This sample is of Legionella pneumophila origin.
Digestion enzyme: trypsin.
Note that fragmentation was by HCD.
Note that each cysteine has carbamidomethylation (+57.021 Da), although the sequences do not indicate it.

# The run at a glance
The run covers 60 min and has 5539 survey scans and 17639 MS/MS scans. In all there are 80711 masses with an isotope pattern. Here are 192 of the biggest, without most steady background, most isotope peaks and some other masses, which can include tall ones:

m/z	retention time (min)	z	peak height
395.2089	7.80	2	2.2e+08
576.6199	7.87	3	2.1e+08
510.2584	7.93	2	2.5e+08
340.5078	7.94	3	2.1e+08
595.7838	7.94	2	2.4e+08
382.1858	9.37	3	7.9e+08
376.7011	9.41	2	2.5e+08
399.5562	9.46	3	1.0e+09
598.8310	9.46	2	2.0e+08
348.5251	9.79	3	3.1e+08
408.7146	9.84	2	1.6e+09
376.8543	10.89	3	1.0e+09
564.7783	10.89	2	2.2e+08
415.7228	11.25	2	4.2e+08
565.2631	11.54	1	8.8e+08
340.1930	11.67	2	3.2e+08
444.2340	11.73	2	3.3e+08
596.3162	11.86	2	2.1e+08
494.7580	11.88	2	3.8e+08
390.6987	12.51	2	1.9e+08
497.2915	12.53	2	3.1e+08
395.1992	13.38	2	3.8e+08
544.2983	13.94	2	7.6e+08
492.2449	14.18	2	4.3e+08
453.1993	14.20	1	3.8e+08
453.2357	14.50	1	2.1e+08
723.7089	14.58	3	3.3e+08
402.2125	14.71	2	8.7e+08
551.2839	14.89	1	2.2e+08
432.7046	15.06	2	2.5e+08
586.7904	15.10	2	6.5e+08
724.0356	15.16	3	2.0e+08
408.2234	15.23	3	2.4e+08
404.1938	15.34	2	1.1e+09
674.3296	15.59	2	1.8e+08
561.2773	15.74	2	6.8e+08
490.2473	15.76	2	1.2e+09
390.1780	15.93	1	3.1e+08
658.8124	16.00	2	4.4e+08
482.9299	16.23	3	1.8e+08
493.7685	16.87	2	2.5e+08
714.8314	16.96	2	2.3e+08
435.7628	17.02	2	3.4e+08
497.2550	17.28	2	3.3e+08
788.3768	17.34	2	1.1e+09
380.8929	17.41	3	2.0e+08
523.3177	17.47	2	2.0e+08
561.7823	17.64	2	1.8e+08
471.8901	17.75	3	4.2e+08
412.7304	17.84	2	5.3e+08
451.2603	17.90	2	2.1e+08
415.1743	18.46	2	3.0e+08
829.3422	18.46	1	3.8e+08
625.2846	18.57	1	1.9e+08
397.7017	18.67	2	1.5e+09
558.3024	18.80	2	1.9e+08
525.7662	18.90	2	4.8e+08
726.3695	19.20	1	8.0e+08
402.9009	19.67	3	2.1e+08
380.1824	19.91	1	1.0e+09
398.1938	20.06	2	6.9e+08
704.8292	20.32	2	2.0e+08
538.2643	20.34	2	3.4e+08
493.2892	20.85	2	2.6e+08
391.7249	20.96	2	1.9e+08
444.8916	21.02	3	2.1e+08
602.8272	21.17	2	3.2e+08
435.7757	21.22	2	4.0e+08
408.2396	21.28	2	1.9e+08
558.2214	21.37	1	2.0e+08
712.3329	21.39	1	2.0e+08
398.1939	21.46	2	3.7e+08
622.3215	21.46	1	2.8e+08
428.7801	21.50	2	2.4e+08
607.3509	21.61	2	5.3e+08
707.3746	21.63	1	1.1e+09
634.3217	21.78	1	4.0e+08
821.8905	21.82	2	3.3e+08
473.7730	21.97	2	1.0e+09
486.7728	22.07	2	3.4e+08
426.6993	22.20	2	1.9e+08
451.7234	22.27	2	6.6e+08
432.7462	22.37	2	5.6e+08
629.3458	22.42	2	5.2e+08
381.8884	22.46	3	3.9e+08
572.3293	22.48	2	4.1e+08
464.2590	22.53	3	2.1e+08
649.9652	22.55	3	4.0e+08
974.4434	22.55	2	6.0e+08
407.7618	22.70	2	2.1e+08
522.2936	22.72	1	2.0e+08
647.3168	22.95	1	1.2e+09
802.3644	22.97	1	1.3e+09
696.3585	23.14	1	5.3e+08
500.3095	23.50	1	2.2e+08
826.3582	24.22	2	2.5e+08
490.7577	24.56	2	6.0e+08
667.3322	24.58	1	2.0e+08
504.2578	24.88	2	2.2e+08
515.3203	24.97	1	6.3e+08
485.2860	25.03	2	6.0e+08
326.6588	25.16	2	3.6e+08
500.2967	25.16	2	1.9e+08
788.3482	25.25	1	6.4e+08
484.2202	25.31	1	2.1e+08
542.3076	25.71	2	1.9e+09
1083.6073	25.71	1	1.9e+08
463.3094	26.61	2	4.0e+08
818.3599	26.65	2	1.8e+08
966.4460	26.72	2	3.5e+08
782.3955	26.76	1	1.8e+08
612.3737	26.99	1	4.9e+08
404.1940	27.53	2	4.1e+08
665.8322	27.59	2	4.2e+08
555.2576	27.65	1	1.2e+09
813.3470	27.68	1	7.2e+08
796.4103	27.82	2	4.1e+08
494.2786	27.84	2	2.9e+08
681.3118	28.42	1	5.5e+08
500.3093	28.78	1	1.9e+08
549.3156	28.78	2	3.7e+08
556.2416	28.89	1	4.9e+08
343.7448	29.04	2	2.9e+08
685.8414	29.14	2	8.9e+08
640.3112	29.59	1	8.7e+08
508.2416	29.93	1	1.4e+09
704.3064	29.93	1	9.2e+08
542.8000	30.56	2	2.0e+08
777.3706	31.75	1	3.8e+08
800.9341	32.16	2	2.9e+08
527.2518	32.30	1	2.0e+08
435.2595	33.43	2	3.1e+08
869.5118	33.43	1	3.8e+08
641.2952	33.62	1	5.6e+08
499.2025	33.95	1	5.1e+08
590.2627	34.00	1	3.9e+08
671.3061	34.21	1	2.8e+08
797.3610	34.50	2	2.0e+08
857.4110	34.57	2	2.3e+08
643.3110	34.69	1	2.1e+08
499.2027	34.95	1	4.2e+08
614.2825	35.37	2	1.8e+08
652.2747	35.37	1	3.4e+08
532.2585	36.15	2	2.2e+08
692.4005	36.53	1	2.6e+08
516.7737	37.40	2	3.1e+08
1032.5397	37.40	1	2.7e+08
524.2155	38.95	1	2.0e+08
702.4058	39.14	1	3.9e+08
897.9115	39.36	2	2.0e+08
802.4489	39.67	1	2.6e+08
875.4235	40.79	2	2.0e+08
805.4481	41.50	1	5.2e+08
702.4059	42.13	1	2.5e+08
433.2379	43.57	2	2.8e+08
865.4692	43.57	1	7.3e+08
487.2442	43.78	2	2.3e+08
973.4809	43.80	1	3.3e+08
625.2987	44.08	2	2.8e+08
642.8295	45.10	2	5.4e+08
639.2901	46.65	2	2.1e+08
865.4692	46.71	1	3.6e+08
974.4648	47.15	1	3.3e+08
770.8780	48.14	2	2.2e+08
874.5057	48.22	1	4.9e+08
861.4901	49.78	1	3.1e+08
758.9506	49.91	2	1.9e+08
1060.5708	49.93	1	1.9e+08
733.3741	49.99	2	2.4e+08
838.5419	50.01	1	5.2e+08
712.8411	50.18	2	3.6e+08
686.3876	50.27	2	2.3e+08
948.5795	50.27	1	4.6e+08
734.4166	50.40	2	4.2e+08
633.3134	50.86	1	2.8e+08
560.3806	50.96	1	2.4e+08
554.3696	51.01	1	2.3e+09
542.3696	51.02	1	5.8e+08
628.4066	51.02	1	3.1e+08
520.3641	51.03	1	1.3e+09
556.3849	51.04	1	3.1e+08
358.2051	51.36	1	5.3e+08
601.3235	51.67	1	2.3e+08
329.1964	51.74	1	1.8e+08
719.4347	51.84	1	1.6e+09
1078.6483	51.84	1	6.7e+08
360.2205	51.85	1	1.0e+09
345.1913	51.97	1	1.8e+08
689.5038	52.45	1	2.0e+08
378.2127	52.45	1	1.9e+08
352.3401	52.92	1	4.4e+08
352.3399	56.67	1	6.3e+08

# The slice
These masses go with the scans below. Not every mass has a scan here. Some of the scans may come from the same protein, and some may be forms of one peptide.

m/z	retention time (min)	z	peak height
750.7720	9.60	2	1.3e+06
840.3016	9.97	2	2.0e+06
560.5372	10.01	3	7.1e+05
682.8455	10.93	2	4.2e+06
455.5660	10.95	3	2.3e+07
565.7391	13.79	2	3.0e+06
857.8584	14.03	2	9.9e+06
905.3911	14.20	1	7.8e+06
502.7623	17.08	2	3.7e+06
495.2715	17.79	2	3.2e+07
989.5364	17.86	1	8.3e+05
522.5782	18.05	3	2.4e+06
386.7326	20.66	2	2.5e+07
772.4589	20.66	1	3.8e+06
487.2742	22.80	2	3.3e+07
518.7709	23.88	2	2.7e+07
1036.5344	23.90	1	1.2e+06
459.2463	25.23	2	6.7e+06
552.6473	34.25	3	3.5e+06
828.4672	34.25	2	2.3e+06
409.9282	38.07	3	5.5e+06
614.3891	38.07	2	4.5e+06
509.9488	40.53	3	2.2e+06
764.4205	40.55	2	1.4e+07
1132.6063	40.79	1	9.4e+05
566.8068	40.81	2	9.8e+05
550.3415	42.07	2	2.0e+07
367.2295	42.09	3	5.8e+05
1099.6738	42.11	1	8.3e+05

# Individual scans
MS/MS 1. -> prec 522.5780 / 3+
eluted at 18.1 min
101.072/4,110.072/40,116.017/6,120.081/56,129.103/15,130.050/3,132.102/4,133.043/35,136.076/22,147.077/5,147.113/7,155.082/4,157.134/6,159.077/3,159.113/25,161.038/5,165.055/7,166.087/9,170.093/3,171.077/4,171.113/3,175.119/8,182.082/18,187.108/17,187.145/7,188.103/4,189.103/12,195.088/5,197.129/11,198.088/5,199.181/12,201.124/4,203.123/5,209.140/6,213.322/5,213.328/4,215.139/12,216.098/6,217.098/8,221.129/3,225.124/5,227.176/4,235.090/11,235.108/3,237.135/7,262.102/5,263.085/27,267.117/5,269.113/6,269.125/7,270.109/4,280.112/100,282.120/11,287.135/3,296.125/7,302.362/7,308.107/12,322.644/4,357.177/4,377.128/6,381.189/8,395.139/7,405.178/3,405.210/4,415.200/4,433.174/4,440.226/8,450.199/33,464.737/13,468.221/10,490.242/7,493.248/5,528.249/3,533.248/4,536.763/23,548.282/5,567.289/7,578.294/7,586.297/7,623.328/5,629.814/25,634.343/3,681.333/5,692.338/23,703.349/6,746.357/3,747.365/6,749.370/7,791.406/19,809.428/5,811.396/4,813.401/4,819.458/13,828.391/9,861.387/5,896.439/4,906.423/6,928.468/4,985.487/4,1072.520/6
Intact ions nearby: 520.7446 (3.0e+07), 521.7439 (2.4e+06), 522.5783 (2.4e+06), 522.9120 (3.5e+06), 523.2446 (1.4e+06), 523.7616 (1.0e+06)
Possible sequences:
- CFSVSGHVNKPGNY (99%)
From: NADH-quinone oxidoreductase subunit F (nuoF, A0AAN5PGK9)
Ions assigned:
110.072	immonium H
120.081	immonium F
133.043	a1
136.076	immonium Y
155.082	int(PG)
159.113	int(SV-CO)
182.082	y1
187.108	int(SV)
195.088	int(GH)
209.140	int(HV-CO)
217.098	int(FS-H2O)
235.108	int(FS)
237.135	int(HV)
269.125	int(PGN)
280.112	a2
282.120	int(SGH)
296.125	y2
308.107	b2
377.128	b3-H2O
381.189	int(VSGH)
395.139	b3
433.174	y4-NH3
450.199	y4
464.737	y8 2+
493.248	y9 2+
528.249	y10-NH3 2+
536.763	y10 2+
578.294	y5
586.297	y11 2+
629.814	y12 2+
692.338	y6
703.349	y13 2+
791.406	y7
928.468	y8
985.487	y9
1072.520	y10

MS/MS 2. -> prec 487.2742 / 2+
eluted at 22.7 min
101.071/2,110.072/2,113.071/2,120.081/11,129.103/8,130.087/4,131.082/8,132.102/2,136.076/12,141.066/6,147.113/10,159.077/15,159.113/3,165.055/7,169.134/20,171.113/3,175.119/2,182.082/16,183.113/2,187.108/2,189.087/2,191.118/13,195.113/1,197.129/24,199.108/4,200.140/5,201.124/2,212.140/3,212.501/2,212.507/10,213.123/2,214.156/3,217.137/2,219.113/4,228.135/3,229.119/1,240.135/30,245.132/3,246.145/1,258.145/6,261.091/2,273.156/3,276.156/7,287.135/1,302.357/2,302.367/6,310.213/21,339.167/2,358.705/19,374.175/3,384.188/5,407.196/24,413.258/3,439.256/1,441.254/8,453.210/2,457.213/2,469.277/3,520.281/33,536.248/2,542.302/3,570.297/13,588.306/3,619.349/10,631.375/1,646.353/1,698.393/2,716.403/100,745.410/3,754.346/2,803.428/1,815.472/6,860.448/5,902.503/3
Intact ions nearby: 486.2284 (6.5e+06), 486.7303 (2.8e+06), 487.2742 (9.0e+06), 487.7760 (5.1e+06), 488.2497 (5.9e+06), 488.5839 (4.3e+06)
Possible sequences:
- ASVPVIMEK (99%)
From: NADH-quinone oxidoreductase subunit F (nuoF, A0AAN5PGK9)
Ions assigned:
129.103	y1-H2O
130.087	y1-NH3
131.082	a2
141.066	b2-H2O
147.113	y1
159.077	b2
159.113	int(SV-CO)
169.134	int(VP-CO)
187.108	int(SV)
197.129	int(VP)
217.137	int(IM-CO)
240.135	b3-H2O
245.132	int(IM)
258.145	b3
261.091	int(ME)
276.156	y2
310.213	int(PVI)
358.705	y6 2+
374.175	int(IME)
407.196	y3
441.254	int(PVIM)
520.281	y4
570.297	int(PVIME)
619.349	y5
698.393	b7
716.403	y6
815.472	y7
902.503	y8

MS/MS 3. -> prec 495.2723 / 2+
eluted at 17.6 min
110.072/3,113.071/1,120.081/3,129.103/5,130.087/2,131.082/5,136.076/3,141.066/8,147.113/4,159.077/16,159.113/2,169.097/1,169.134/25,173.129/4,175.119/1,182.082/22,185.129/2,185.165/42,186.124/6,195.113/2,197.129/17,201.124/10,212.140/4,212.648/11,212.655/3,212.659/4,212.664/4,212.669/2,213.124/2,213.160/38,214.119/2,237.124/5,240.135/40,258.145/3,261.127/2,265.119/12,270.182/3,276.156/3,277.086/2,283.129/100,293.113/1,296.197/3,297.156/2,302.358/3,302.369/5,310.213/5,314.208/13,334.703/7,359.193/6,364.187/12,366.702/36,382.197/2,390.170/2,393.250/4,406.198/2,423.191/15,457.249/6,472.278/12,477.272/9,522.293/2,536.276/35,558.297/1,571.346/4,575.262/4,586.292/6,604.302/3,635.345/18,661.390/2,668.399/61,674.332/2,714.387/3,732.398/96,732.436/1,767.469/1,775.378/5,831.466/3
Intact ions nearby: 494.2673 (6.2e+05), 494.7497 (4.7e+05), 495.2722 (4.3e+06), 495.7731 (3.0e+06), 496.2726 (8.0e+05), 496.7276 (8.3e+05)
Compared with scan 2, this peptide measures about 16.00 Da heavier. The peaks in common include scan 2's b2, b3, y1 and y2. Moved by the same mass: scan 2's b7 to 714.387, y3 to 423.191, y4 to 536.276, y5 to 635.345, y6 to 732.398.
Possible sequences:
- ASVPVIM[Oxidation]EK (99%)
From: NADH-quinone oxidoreductase subunit F (nuoF, A0AAN5PGK9)
Ions assigned:
129.103	y1-H2O
130.087	y1-NH3
131.082	a2
141.066	b2-H2O
147.113	y1
159.077	b2
240.135	b3-H2O
258.145	b3
276.156	y2
296.197	int(VPV)
310.213	int(PVI)
334.703	y6-CH4SO 2+
359.193	y3-CH4SO
366.702	y6 2+
390.170	int(IM[Oxidation]E)
423.191	y3
457.249	int(PVIM[Oxidation])
472.278	y4-CH4SO
536.276	y4
571.346	y5-CH4SO
586.292	int(PVIM[Oxidation]E)
635.345	y5
668.399	y6-CH4SO
714.387	b7
732.398	y6
767.469	y7-CH4SO
831.466	y7

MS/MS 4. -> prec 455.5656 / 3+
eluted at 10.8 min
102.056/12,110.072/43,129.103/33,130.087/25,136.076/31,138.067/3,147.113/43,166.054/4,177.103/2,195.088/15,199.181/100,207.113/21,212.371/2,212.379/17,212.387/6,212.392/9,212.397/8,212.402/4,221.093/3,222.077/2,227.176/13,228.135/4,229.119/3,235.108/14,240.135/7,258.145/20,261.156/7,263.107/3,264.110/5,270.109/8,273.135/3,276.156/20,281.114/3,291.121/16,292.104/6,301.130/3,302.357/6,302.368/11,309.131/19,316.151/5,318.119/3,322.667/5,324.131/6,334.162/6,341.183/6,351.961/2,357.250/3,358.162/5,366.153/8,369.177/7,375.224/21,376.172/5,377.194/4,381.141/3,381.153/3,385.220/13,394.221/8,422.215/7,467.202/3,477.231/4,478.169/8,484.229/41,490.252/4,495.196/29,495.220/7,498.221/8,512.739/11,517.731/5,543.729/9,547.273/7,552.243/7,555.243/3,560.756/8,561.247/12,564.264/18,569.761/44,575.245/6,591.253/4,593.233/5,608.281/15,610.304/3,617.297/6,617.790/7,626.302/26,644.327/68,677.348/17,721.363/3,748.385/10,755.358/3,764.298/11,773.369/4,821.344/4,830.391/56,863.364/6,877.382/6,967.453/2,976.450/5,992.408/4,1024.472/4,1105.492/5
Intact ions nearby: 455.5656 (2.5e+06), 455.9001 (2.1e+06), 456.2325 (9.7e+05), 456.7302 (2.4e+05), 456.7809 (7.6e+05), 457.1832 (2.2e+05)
Possible sequences:
- IINGHGEPGDVEK (99%)
From: NADH-quinone oxidoreductase subunit F (nuoF, A0AAN5PGK9)
Ions assigned:
102.056	immonium E
110.072	immonium H
129.103	y1-H2O
130.087	y1-NH3
147.113	y1
195.088	int(GH)
199.181	a2
227.176	b2
228.135	int(IN)
229.119	int(VE)
258.145	y2-H2O
270.109	int(PGD)
276.156	y2
309.131	int(NGH)
322.667	y6 2+
324.131	int(HGE)
366.153	int(NGHG)
369.177	int(PGDV)
375.224	y3
381.153	int(GHGE)
422.215	int(INGH)
484.229	y9 2+
490.252	y4
498.221	int(PGDVE)
512.739	y10 2+
547.273	y5
560.756	y11-H2O 2+
561.247	y11-NH3 2+
569.761	y11 2+
617.297	y12-H2O 2+
617.790	y12-NH3 2+
626.302	y12 2+
644.327	y6
721.363	b7
755.358	y7-H2O
773.369	y7
830.391	y8
967.453	y9
1024.472	y10

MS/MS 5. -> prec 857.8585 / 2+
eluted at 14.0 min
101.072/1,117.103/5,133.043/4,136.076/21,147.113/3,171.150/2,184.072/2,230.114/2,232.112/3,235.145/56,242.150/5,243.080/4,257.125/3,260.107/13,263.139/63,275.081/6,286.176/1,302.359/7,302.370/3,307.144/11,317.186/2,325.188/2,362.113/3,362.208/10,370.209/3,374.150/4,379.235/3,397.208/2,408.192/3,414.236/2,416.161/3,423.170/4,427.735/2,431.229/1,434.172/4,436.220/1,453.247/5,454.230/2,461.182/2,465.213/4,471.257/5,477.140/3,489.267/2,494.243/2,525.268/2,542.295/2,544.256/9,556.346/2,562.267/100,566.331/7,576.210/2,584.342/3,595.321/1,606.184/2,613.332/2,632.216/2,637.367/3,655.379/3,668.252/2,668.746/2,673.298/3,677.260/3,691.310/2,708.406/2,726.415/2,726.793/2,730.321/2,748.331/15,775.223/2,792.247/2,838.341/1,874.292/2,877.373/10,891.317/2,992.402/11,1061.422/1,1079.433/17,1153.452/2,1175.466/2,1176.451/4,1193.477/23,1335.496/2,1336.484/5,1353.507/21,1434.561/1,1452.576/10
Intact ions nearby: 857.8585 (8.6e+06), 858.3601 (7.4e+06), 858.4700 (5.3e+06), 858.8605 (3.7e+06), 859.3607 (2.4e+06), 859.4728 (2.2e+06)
Possible sequences:
- YVVCNSDEGEPGTCK (99%)
From: NADH-quinone oxidoreductase subunit F (nuoF, A0AAN5PGK9)
Ions assigned:
133.043	immonium C(cam)
136.076	immonium Y
147.113	y1
232.112	int(VC-CO)
235.145	a2
260.107	int(VC)
263.139	b2
275.081	int(CN)
307.144	y2
362.113	int(CNS)
362.208	b3
374.150	int(VCN)
408.192	y3
416.161	int(PGTC)
461.182	int(VCNS)
465.213	y4
477.140	int(CNSD)
544.256	y5-H2O
562.267	y5
668.252	y12-H2O 2+
668.746	y12-NH3 2+
673.298	y6-H2O
677.260	y12 2+
691.310	y6
726.793	y13 2+
730.321	y7-H2O
748.331	y7
838.341	b7
877.373	y8
992.402	y9
1061.422	y10-H2O
1079.433	y10
1153.452	b10
1175.466	y11-H2O
1176.451	y11-NH3
1193.477	y11
1335.496	y12-H2O
1336.484	y12-NH3
1353.507	y12
1434.561	y13-H2O
1452.576	y13

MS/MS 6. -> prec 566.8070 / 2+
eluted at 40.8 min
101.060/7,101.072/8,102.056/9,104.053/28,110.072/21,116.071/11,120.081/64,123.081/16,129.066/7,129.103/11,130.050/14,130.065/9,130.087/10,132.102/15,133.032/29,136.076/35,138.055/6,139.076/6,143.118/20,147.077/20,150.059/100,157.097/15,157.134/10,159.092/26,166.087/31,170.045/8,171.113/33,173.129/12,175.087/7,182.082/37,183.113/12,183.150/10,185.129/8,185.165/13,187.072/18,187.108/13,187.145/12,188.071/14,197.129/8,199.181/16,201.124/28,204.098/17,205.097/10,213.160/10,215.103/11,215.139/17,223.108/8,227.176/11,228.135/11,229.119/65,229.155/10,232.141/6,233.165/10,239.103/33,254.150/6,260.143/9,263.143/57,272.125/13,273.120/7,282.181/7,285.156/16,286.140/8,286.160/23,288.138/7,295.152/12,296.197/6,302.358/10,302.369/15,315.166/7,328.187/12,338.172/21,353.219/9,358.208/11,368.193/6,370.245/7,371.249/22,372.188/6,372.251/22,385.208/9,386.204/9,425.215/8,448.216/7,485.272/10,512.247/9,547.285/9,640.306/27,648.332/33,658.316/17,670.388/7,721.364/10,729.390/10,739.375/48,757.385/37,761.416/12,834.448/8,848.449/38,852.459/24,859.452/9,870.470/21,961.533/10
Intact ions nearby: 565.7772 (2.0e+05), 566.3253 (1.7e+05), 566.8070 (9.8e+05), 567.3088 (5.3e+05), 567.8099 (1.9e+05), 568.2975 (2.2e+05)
Possible sequences:
- AGSGLGSGAVIIM (99%)
From: NADH-quinone oxidoreductase subunit F (nuoF, A0AAN5PGK9)
Ions assigned:
101.072	a2
104.053	immonium M
129.066	b2
150.059	y1
228.135	int(GLG)
263.143	y2
273.120	b4
315.166	int(GSGL)
358.208	a5
368.193	b5-H2O
386.204	b5
425.215	b6-H2O
512.247	b7-H2O
640.306	b9-H2O
658.316	b9
729.390	a10
739.375	b10-H2O
757.385	b10
852.459	b11-H2O
870.470	b11

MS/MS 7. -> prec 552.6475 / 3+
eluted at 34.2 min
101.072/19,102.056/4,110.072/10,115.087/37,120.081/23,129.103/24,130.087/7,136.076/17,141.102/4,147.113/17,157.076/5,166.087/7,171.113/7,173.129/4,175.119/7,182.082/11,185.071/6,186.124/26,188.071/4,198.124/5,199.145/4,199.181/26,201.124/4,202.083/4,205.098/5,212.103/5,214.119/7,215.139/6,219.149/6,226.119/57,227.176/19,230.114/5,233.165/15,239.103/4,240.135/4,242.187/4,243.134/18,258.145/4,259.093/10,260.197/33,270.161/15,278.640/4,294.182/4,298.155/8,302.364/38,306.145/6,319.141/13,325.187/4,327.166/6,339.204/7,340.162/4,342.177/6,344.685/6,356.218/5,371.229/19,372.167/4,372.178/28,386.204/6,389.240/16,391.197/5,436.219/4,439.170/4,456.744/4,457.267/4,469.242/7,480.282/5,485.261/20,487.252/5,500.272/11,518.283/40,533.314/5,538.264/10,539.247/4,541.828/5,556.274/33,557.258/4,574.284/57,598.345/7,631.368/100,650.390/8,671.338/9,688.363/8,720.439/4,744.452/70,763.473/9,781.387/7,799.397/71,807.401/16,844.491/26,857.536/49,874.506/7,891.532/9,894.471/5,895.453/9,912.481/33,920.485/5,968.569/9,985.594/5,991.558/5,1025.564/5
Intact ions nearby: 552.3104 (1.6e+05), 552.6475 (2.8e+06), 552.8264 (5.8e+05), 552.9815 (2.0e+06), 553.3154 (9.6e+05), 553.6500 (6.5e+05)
Possible sequences:
- KEQTSPQLIIEELK (99%)
From: NADH-quinone oxidoreductase subunit F (nuoF, A0AAN5PGK9)
Ions assigned:
101.072	immonium Q
102.056	immonium E
129.103	y1-H2O
130.087	y1-NH3
147.113	y1
198.124	int(PQ-CO)
199.181	int(LI-CO)
212.103	int(QT-H2O)
215.139	int(IE-CO)
226.119	int(PQ)
227.176	int(LI)
230.114	int(QT)
240.135	b2-H2O
242.187	y2-H2O
243.134	int(IE)
258.145	b2
259.093	int(EE)
260.197	y2
278.640	b5-H2O 2+
327.166	b6-H2O 2+
339.204	int(PQL)
356.218	int(IIE)
371.229	y3-H2O
372.178	int(IEE)
386.204	b3
389.240	y3
391.197	b7-H2O 2+
456.744	b8 2+
469.242	b4-H2O
485.261	int(IIEE)
487.252	b4
500.272	y4-H2O
518.283	y4
533.314	y9-NH3 2+
541.828	y9 2+
556.274	b5-H2O
557.258	b5-NH3
574.284	b5
631.368	y5
671.338	b6
744.452	y6
781.387	b7-H2O
799.397	b7
857.536	y7
894.471	b8-H2O
895.453	b8-NH3
912.481	b8
968.569	y8-NH3
985.594	y8
1025.564	b9

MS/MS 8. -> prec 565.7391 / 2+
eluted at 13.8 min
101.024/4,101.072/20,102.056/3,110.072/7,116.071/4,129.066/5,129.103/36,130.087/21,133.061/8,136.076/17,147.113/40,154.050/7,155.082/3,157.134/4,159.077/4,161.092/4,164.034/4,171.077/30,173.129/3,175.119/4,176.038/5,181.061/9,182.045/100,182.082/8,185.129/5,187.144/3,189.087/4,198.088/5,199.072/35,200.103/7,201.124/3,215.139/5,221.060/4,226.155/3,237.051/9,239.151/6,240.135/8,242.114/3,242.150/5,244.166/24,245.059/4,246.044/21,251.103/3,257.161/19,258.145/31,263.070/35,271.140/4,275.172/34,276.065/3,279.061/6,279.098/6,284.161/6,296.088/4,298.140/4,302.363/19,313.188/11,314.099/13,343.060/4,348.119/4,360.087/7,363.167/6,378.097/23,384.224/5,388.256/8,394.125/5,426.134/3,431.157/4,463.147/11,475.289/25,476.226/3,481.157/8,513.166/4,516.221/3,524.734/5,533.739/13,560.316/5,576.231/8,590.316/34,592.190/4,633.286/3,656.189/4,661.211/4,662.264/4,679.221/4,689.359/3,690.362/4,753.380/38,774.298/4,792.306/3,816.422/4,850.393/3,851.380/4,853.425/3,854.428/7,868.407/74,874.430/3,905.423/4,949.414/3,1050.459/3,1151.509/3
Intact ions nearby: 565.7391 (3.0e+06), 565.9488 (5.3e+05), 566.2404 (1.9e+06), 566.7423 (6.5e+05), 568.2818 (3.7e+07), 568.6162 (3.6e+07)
Possible sequences:
- DM[Oxidation]DYDSIQK (99%)
From: NADH-quinone oxidoreductase subunit F (nuoF, A0AAN5PGK9)
Ions assigned:
101.072	immonium Q
129.103	y1-H2O
130.087	y1-NH3
136.076	immonium Y
147.113	y1
199.072	b2-CH4SO
245.059	b2-H2O
257.161	y2-H2O
258.145	y2-NH3
263.070	b2
275.172	y2
314.099	b3-CH4SO
360.087	b3-H2O
378.097	b3
388.256	y3
394.125	int(DYD)
426.134	int(M[Oxidation]DY)
475.289	y4
481.157	int(DYDS)
533.739	p-CH4SO 2+
590.316	y5
592.190	b5-CH4SO
656.189	b5
679.221	b6-CH4SO
753.380	y6
792.306	b7-CH4SO
850.393	y7-H2O
851.380	y7-NH3
868.407	y7

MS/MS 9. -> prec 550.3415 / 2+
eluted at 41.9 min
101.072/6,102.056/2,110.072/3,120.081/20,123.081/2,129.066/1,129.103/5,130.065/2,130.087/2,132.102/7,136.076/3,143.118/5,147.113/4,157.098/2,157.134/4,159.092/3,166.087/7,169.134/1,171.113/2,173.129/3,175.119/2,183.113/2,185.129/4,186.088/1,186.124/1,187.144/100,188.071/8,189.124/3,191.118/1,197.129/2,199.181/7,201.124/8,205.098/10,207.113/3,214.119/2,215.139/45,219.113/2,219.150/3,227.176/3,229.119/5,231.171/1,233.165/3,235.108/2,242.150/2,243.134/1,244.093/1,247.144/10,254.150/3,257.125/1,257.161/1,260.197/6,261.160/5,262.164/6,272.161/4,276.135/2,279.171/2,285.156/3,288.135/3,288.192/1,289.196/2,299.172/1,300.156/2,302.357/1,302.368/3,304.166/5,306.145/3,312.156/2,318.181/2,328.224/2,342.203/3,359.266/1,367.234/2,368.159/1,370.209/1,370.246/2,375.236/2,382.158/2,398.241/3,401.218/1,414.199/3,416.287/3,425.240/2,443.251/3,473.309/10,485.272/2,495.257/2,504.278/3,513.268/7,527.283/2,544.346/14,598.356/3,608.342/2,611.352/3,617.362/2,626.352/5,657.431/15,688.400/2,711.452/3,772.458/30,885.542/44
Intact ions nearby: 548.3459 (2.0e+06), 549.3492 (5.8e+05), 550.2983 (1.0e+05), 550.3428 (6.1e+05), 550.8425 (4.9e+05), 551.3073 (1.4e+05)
Possible sequences:
- TLLDLAGGVIK (99%)
From: NADH-quinone oxidoreductase subunit F (nuoF, A0AAN5PGK9)
Ions assigned:
101.072	int(AG-CO)
129.066	int(AG)
129.103	y1-H2O
130.087	y1-NH3
147.113	y1
157.098	int(GV)
157.134	int(LA-CO)
185.129	int(LA)
186.088	int(AGG)
187.144	a2
197.129	b2-H2O
199.181	int(LL-CO)
201.124	int(LD-CO)
214.119	int(GGV)
215.139	b2
227.176	int(LL)
229.119	int(LD)
242.150	int(LAG)
260.197	y2
285.156	int(AGGV)
299.172	int(LAGG)
300.156	int(DLA)
328.224	b3
342.203	int(LLD)
359.266	y3
416.287	y4
425.240	b4-H2O
443.251	b4
473.309	y5
544.346	y6
657.431	y7
772.458	y8
885.542	y9

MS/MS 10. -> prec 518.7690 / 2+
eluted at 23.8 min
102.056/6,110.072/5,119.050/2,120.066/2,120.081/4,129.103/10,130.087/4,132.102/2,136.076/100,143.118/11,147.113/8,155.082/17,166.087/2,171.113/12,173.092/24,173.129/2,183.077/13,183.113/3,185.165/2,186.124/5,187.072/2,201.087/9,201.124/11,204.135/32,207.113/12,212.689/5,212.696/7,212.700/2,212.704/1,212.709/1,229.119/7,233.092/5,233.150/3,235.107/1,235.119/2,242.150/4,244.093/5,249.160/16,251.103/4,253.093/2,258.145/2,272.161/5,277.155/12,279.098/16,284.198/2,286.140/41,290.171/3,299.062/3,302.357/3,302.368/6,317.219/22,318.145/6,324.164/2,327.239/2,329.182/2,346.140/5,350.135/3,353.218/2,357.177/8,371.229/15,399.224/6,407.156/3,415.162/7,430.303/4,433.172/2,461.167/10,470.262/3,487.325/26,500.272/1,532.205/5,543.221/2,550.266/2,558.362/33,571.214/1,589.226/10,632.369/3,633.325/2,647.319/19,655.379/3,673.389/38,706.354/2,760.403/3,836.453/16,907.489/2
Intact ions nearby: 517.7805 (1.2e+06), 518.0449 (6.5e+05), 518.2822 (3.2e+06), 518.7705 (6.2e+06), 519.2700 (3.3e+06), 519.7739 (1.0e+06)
Possible sequences:
- EAYDAGLLGK (99%)
From: NADH-quinone oxidoreductase subunit F (nuoF, A0AAN5PGK9)
Ions assigned:
102.056	a1
129.103	y1-H2O
130.087	y1-NH3
136.076	immonium Y
143.118	int(GL-CO)
147.113	y1
171.113	int(GL)
173.092	a2
183.077	b2-H2O
186.124	y2-H2O
187.072	int(DA)
201.087	b2
204.135	y2
207.113	int(AY-CO)
235.107	int(AY)
242.150	int(AGL)
244.093	int(DAG)
251.103	int(YD-CO)
279.098	int(YD)
284.198	int(GLL)
317.219	y3
346.140	b3-H2O
350.135	int(AYD)
357.177	int(DAGL)
407.156	int(YDAG)
430.303	y4
461.167	b4-H2O
487.325	y5
532.205	b5-H2O
558.362	y6
589.226	b6-H2O
655.379	y7-H2O
673.389	y7
836.453	y8
907.489	y9

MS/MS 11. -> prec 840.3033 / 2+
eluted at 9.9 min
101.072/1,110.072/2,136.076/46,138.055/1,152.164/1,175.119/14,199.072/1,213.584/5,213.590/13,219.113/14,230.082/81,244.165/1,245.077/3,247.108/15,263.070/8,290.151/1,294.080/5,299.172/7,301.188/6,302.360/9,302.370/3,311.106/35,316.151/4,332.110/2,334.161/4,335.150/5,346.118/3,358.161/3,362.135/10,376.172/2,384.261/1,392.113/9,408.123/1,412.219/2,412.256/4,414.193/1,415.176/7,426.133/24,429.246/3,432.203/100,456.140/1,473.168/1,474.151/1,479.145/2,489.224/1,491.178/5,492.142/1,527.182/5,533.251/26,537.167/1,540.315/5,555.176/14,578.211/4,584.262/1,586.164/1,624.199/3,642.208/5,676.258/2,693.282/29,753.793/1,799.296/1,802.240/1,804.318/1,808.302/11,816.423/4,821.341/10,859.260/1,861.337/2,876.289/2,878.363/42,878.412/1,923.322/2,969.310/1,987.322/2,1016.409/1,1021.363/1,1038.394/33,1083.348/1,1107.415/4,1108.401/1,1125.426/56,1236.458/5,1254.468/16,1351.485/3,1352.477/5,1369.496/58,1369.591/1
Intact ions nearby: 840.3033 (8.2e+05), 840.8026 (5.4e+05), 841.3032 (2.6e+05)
Possible sequences:
- YM[Oxidation]DESCGQCTPCR (99%)
From: NADH-quinone oxidoreductase subunit F (nuoF, A0AAN5PGK9)
Ions assigned:
101.072	immonium Q
136.076	immonium Y
175.119	y1
245.077	int(DE)
247.108	b2-CH4SO
263.070	int(M[Oxidation]D)
311.106	b2
332.110	int(DES)
335.150	y2
346.118	int(CGQ)
362.135	b3-CH4SO
392.113	int(M[Oxidation]DE)
408.123	b3-H2O
414.193	y3-H2O
415.176	y3-NH3
426.133	b3
432.203	y3
479.145	int(M[Oxidation]DES)
491.178	b4-CH4SO
492.142	int(DESC)
527.182	a4
533.251	y4
537.167	b4-H2O
555.176	b4
578.211	b5-CH4SO
624.199	b5-H2O
642.208	b5
676.258	y5-NH3
693.282	y5
802.240	b6
804.318	y6-NH3
808.302	p-CH4SO 2+
821.341	y6
859.260	b7
861.337	y7-NH3
878.363	y7
923.322	b8-CH4SO
969.310	b8-H2O
987.322	b8
1021.363	y8-NH3
1038.394	y8
1083.348	b9-CH4SO
1107.415	y9-H2O
1108.401	y9-NH3
1125.426	y9
1236.458	y10-H2O
1254.468	y10
1351.485	y11-H2O
1352.477	y11-NH3
1369.496	y11

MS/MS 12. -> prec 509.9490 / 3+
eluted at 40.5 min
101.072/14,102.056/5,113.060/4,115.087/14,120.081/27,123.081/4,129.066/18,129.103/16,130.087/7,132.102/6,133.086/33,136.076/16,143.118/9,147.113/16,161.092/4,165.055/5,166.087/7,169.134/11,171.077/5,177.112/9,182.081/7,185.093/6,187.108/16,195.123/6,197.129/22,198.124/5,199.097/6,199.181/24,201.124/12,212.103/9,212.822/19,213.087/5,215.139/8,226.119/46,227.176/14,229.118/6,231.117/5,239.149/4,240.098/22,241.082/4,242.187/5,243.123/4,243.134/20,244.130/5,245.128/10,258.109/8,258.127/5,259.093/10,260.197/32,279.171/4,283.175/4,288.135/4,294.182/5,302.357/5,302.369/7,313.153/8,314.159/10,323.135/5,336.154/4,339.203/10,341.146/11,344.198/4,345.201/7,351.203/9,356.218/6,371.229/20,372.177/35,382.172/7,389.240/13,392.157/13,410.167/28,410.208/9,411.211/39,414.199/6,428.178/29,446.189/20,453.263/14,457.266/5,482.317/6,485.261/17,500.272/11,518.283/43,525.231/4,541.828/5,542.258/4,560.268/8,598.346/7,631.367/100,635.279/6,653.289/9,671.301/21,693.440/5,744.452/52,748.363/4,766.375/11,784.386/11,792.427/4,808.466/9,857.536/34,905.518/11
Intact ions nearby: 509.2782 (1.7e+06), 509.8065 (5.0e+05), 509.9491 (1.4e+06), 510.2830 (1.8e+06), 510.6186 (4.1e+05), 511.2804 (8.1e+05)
Against scan 7, the neutral mass is about 128.10 Da lighter. The peaks in common include that scan's y1, y2, y3, y4, y5, y6, y7 and y9 2+. Moved by the same mass: that scan's b3 to 258.109 (b2 here), b5 to 446.189 (b4 here), b7 to 671.301 (b6 here), b8 to 784.386 (b7 here).
Possible sequences:
- EQTSPQLIIEELK (99%)
From: NADH-quinone oxidoreductase subunit F (nuoF, A0AAN5PGK9)
Ions assigned:
101.072	immonium Q
102.056	a1
129.103	y1-H2O
130.087	y1-NH3
147.113	y1
195.123	y3 2+
240.098	b2-H2O
241.082	b2-NH3
242.187	y2-H2O
258.109	b2
260.197	y2
313.153	int(SPQ)
339.203	int(PQL)
341.146	b3-H2O
356.218	int(IIE)
371.229	y3-H2O
372.177	int(IEE)
389.240	y3
414.199	int(QTSP)
428.178	b4-H2O
446.189	b4
485.261	int(IIEE)
500.272	y4-H2O
518.283	y4
525.231	b5-H2O
541.828	y9 2+
631.367	y5
653.289	b6-H2O
671.301	b6
744.452	y6
766.375	b7-H2O
784.386	b7
857.536	y7

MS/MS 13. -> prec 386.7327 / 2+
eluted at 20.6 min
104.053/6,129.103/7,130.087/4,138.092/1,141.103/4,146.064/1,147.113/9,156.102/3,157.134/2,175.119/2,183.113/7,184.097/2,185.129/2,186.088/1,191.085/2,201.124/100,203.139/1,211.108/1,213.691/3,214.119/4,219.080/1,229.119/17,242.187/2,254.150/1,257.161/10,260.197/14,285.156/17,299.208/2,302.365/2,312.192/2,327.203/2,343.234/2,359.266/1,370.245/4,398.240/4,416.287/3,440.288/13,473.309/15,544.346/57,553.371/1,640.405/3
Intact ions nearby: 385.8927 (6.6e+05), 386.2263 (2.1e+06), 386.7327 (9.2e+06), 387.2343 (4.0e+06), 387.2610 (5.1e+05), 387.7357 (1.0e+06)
Compared with scan 9, this peptide measures about 327.22 Da lighter. Shared peaks include scan 9's y1, y2, y3, y4, y5 and y6.
Possible sequences:
- DLAGGVIK (99%)
From: NADH-quinone oxidoreductase subunit F (nuoF, A0AAN5PGK9)
Ions assigned:
129.103	y1-H2O
130.087	y1-NH3
147.113	y1
157.134	int(LA-CO)
185.129	int(LA)
186.088	int(AGG)
201.124	a2
211.108	b2-H2O
214.119	int(GGV)
229.119	b2
242.187	y2-H2O
260.197	y2
285.156	int(AGGV)
327.203	int(GGVI)
359.266	y3
416.287	y4
473.309	y5
544.346	y6
640.405	y7-NH3

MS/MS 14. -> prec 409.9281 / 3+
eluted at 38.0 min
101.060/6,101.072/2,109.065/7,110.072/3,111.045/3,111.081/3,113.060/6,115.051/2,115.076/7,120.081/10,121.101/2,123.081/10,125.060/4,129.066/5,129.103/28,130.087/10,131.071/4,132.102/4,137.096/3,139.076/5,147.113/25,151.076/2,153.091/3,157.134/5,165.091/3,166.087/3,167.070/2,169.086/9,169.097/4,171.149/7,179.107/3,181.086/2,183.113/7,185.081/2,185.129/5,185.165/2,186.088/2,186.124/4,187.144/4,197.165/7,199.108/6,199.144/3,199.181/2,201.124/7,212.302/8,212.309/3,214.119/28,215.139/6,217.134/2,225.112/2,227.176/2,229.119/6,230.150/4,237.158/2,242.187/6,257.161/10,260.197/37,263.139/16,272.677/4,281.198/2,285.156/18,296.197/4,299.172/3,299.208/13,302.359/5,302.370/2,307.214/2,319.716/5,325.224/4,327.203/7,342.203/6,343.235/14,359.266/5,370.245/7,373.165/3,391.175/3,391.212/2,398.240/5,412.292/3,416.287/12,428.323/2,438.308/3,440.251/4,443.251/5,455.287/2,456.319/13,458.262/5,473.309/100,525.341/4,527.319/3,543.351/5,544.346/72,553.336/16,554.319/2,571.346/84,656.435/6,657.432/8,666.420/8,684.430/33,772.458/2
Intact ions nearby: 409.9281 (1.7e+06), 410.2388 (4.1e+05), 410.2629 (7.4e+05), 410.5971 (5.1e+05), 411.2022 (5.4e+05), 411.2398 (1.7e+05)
Against scan 9, this peptide measures about 128.09 Da heavier. Recurring here: scan 9's y1, y2, y3, y4, y5, y6, y7 and y8. Shifted by that mass: scan 9's b2 to 343.235 (b3 here), b3 to 456.319 (b4 here), b4 to 571.346 (b5 here).
Possible sequences:
- KTLLDLAGGVIK (99%)
From: NADH-quinone oxidoreductase subunit F (nuoF, A0AAN5PGK9)
Ions assigned:
101.072	int(AG-CO)
115.051	int(GG)
129.066	int(AG)
129.103	y1-H2O
130.087	y1-NH3
147.113	y1
157.134	int(LA-CO)
185.129	int(LA)
186.088	int(AGG)
187.144	int(TL-CO)
199.181	int(LL-CO)
201.124	int(LD-CO)
214.119	int(GGV)
215.139	int(TL)
227.176	int(LL)
229.119	int(LD)
230.150	b2
237.158	y5 2+
242.187	y2-H2O
260.197	y2
272.677	y6 2+
285.156	int(AGGV)
299.172	int(LAGG)
325.224	b3-H2O
327.203	int(GGVI)
342.203	int(LLD)
343.235	b3
359.266	y3
416.287	y4
428.323	a4
438.308	b4-H2O
443.251	int(TLLD)
455.287	int(LLDL)
456.319	b4
473.309	y5
527.319	y6-NH3
543.351	a5
544.346	y6
553.336	b5-H2O
554.319	b5-NH3
571.346	b5
656.435	a6
657.432	y7
666.420	b6-H2O
684.430	b6
772.458	y8

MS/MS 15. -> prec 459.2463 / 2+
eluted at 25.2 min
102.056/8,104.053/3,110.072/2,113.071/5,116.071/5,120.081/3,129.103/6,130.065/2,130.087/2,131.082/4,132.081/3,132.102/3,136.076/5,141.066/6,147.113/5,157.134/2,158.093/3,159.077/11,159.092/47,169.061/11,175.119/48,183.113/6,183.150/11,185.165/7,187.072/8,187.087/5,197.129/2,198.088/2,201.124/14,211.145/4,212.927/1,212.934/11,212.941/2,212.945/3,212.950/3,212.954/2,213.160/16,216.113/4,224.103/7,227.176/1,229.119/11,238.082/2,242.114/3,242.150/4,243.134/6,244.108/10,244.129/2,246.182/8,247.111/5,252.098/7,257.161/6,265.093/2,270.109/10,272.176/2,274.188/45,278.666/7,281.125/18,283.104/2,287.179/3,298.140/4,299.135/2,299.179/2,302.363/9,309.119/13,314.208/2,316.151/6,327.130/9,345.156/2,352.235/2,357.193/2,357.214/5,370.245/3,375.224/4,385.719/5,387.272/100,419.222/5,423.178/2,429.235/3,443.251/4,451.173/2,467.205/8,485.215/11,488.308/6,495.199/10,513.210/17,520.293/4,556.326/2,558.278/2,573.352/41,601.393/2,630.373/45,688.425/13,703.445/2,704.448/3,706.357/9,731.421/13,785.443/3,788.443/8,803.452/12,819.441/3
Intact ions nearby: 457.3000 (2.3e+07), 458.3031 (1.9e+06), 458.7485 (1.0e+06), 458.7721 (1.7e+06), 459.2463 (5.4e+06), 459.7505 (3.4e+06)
Possible sequences:
- EGTGWLVR (99%)
From: NADH-quinone oxidoreductase subunit F (nuoF, A0AAN5PGK9)
Ions assigned:
102.056	a1
158.093	y1-NH3
159.077	a2
159.092	immonium W
169.061	b2-H2O
175.119	y1
185.165	int(LV-CO)
187.072	b2
213.160	int(LV)
216.113	int(GW-CO)
244.108	int(GW)
257.161	y2-NH3
270.109	b3-H2O
274.188	y2
278.666	y4-NH3 2+
287.179	y4 2+
327.130	b4-H2O
345.156	int(TGW)
357.193	int(GWL)
370.245	y3-NH3
385.719	y7-H2O 2+
387.272	y3
513.210	b5-H2O
556.326	y4-NH3
573.352	y4
630.373	y5
731.421	y6
788.443	y7

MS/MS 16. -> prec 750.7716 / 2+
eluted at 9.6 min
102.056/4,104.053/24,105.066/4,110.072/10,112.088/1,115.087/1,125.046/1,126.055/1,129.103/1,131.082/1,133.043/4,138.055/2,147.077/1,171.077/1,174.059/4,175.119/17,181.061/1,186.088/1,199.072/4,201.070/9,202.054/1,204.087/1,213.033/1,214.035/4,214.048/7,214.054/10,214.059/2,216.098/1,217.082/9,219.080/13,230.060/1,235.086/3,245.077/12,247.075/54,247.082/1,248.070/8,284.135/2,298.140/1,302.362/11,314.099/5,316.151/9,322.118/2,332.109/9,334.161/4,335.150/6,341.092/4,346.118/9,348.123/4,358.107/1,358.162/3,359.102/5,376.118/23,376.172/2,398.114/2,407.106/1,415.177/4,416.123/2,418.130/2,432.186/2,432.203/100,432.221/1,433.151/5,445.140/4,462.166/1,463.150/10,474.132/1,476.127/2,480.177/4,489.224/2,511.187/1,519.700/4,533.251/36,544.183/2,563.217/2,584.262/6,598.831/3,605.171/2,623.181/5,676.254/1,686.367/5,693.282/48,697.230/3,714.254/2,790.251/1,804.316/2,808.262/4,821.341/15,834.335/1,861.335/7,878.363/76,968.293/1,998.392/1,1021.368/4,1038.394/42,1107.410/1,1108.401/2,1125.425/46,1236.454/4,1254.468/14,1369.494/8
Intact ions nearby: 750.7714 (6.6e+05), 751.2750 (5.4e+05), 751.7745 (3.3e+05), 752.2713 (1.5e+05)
Against scan 11, the neutral mass is about 179.06 Da lighter. The peaks in common include scan 11's y4, y5, y6, y7, y8, y9, y10 and y11. Shifted by that mass: scan 11's b3 to 247.075 (b2 here), b4 to 376.118 (b3 here), b5 to 463.150 (b4 here), b6 to 623.181 (b5 here), b8 to 808.262 (b7 here).
Possible sequences:
- MDESCGQCTPCR (99%)
From: NADH-quinone oxidoreductase subunit F (nuoF, A0AAN5PGK9)
Ions assigned:
102.056	immonium E
104.053	immonium M
112.088	immonium R-NH3
133.043	immonium C(cam)
175.119	y1
186.088	int(GQ)
199.072	int(ES-H2O)
217.082	int(ES)
219.080	a2
230.060	int(SC-H2O)
245.077	int(DE)
247.075	b2
248.070	int(SC)
314.099	int(DES-H2O)
332.109	int(DES)
335.150	y2
346.118	int(CGQ)
348.123	a3
358.107	b3-H2O
376.118	b3
415.177	y3-NH3
432.203	y3
433.151	int(SCGQ)
445.140	b4-H2O
463.150	b4
511.187	y8-NH3 2+
519.700	y8 2+
533.251	y4
563.217	y9 2+
605.171	b5-H2O
623.181	b5
676.254	y5-NH3
693.282	y5
790.251	b7-H2O
804.316	y6-NH3
808.262	b7
821.341	y6
861.335	y7-NH3
878.363	y7
968.293	b8
1021.368	y8-NH3
1038.394	y8
1107.410	y9-H2O
1108.401	y9-NH3
1125.425	y9
1236.454	y10-H2O
1254.468	y10
1369.494	y11

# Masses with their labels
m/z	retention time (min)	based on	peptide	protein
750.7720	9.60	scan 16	MDESCGQCTPCR	nuoF
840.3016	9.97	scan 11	YM[Oxidation]DESCGQCTPCR	nuoF
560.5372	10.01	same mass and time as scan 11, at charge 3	YM[Oxidation]DESCGQCTPCR	nuoF
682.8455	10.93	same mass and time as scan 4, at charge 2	IINGHGEPGDVEK	nuoF
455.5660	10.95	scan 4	IINGHGEPGDVEK	nuoF
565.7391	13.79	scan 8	DM[Oxidation]DYDSIQK	nuoF
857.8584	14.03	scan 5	YVVCNSDEGEPGTCK	nuoF
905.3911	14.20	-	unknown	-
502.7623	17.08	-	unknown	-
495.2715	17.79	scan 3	ASVPVIM[Oxidation]EK	nuoF
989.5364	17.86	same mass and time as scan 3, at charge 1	ASVPVIM[Oxidation]EK	nuoF
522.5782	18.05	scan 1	CFSVSGHVNKPGNY	nuoF
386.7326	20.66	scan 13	DLAGGVIK	nuoF
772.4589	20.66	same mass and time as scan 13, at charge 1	DLAGGVIK	nuoF
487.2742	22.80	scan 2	ASVPVIMEK	nuoF
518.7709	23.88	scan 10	EAYDAGLLGK	nuoF
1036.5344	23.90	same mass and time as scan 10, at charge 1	EAYDAGLLGK	nuoF
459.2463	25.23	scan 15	EGTGWLVR	nuoF
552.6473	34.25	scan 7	KEQTSPQLIIEELK	nuoF
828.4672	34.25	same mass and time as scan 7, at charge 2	KEQTSPQLIIEELK	nuoF
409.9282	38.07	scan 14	KTLLDLAGGVIK	nuoF
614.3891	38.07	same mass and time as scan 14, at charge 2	KTLLDLAGGVIK	nuoF
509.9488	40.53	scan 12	EQTSPQLIIEELK	nuoF
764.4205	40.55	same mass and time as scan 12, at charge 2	EQTSPQLIIEELK	nuoF
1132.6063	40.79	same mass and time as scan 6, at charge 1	AGSGLGSGAVIIM	nuoF
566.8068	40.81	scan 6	AGSGLGSGAVIIM	nuoF
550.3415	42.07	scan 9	TLLDLAGGVIK	nuoF
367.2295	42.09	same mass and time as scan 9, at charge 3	TLLDLAGGVIK	nuoF
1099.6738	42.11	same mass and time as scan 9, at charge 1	TLLDLAGGVIK	nuoF

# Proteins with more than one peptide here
- Scans 1, 2, 3, 4, 5, 6, 7, 8, 9, 10, 11, 12, 13, 14, 15 and 16: 15 peptides of NADH-quinone oxidoreductase subunit F (nuoF, A0AAN5PGK9). These scans cover residues 40-53, 83-97, 146-155, 220-228, 246-259, 268-279, 305-326, 343-363 and 368-380 of its 428 residues.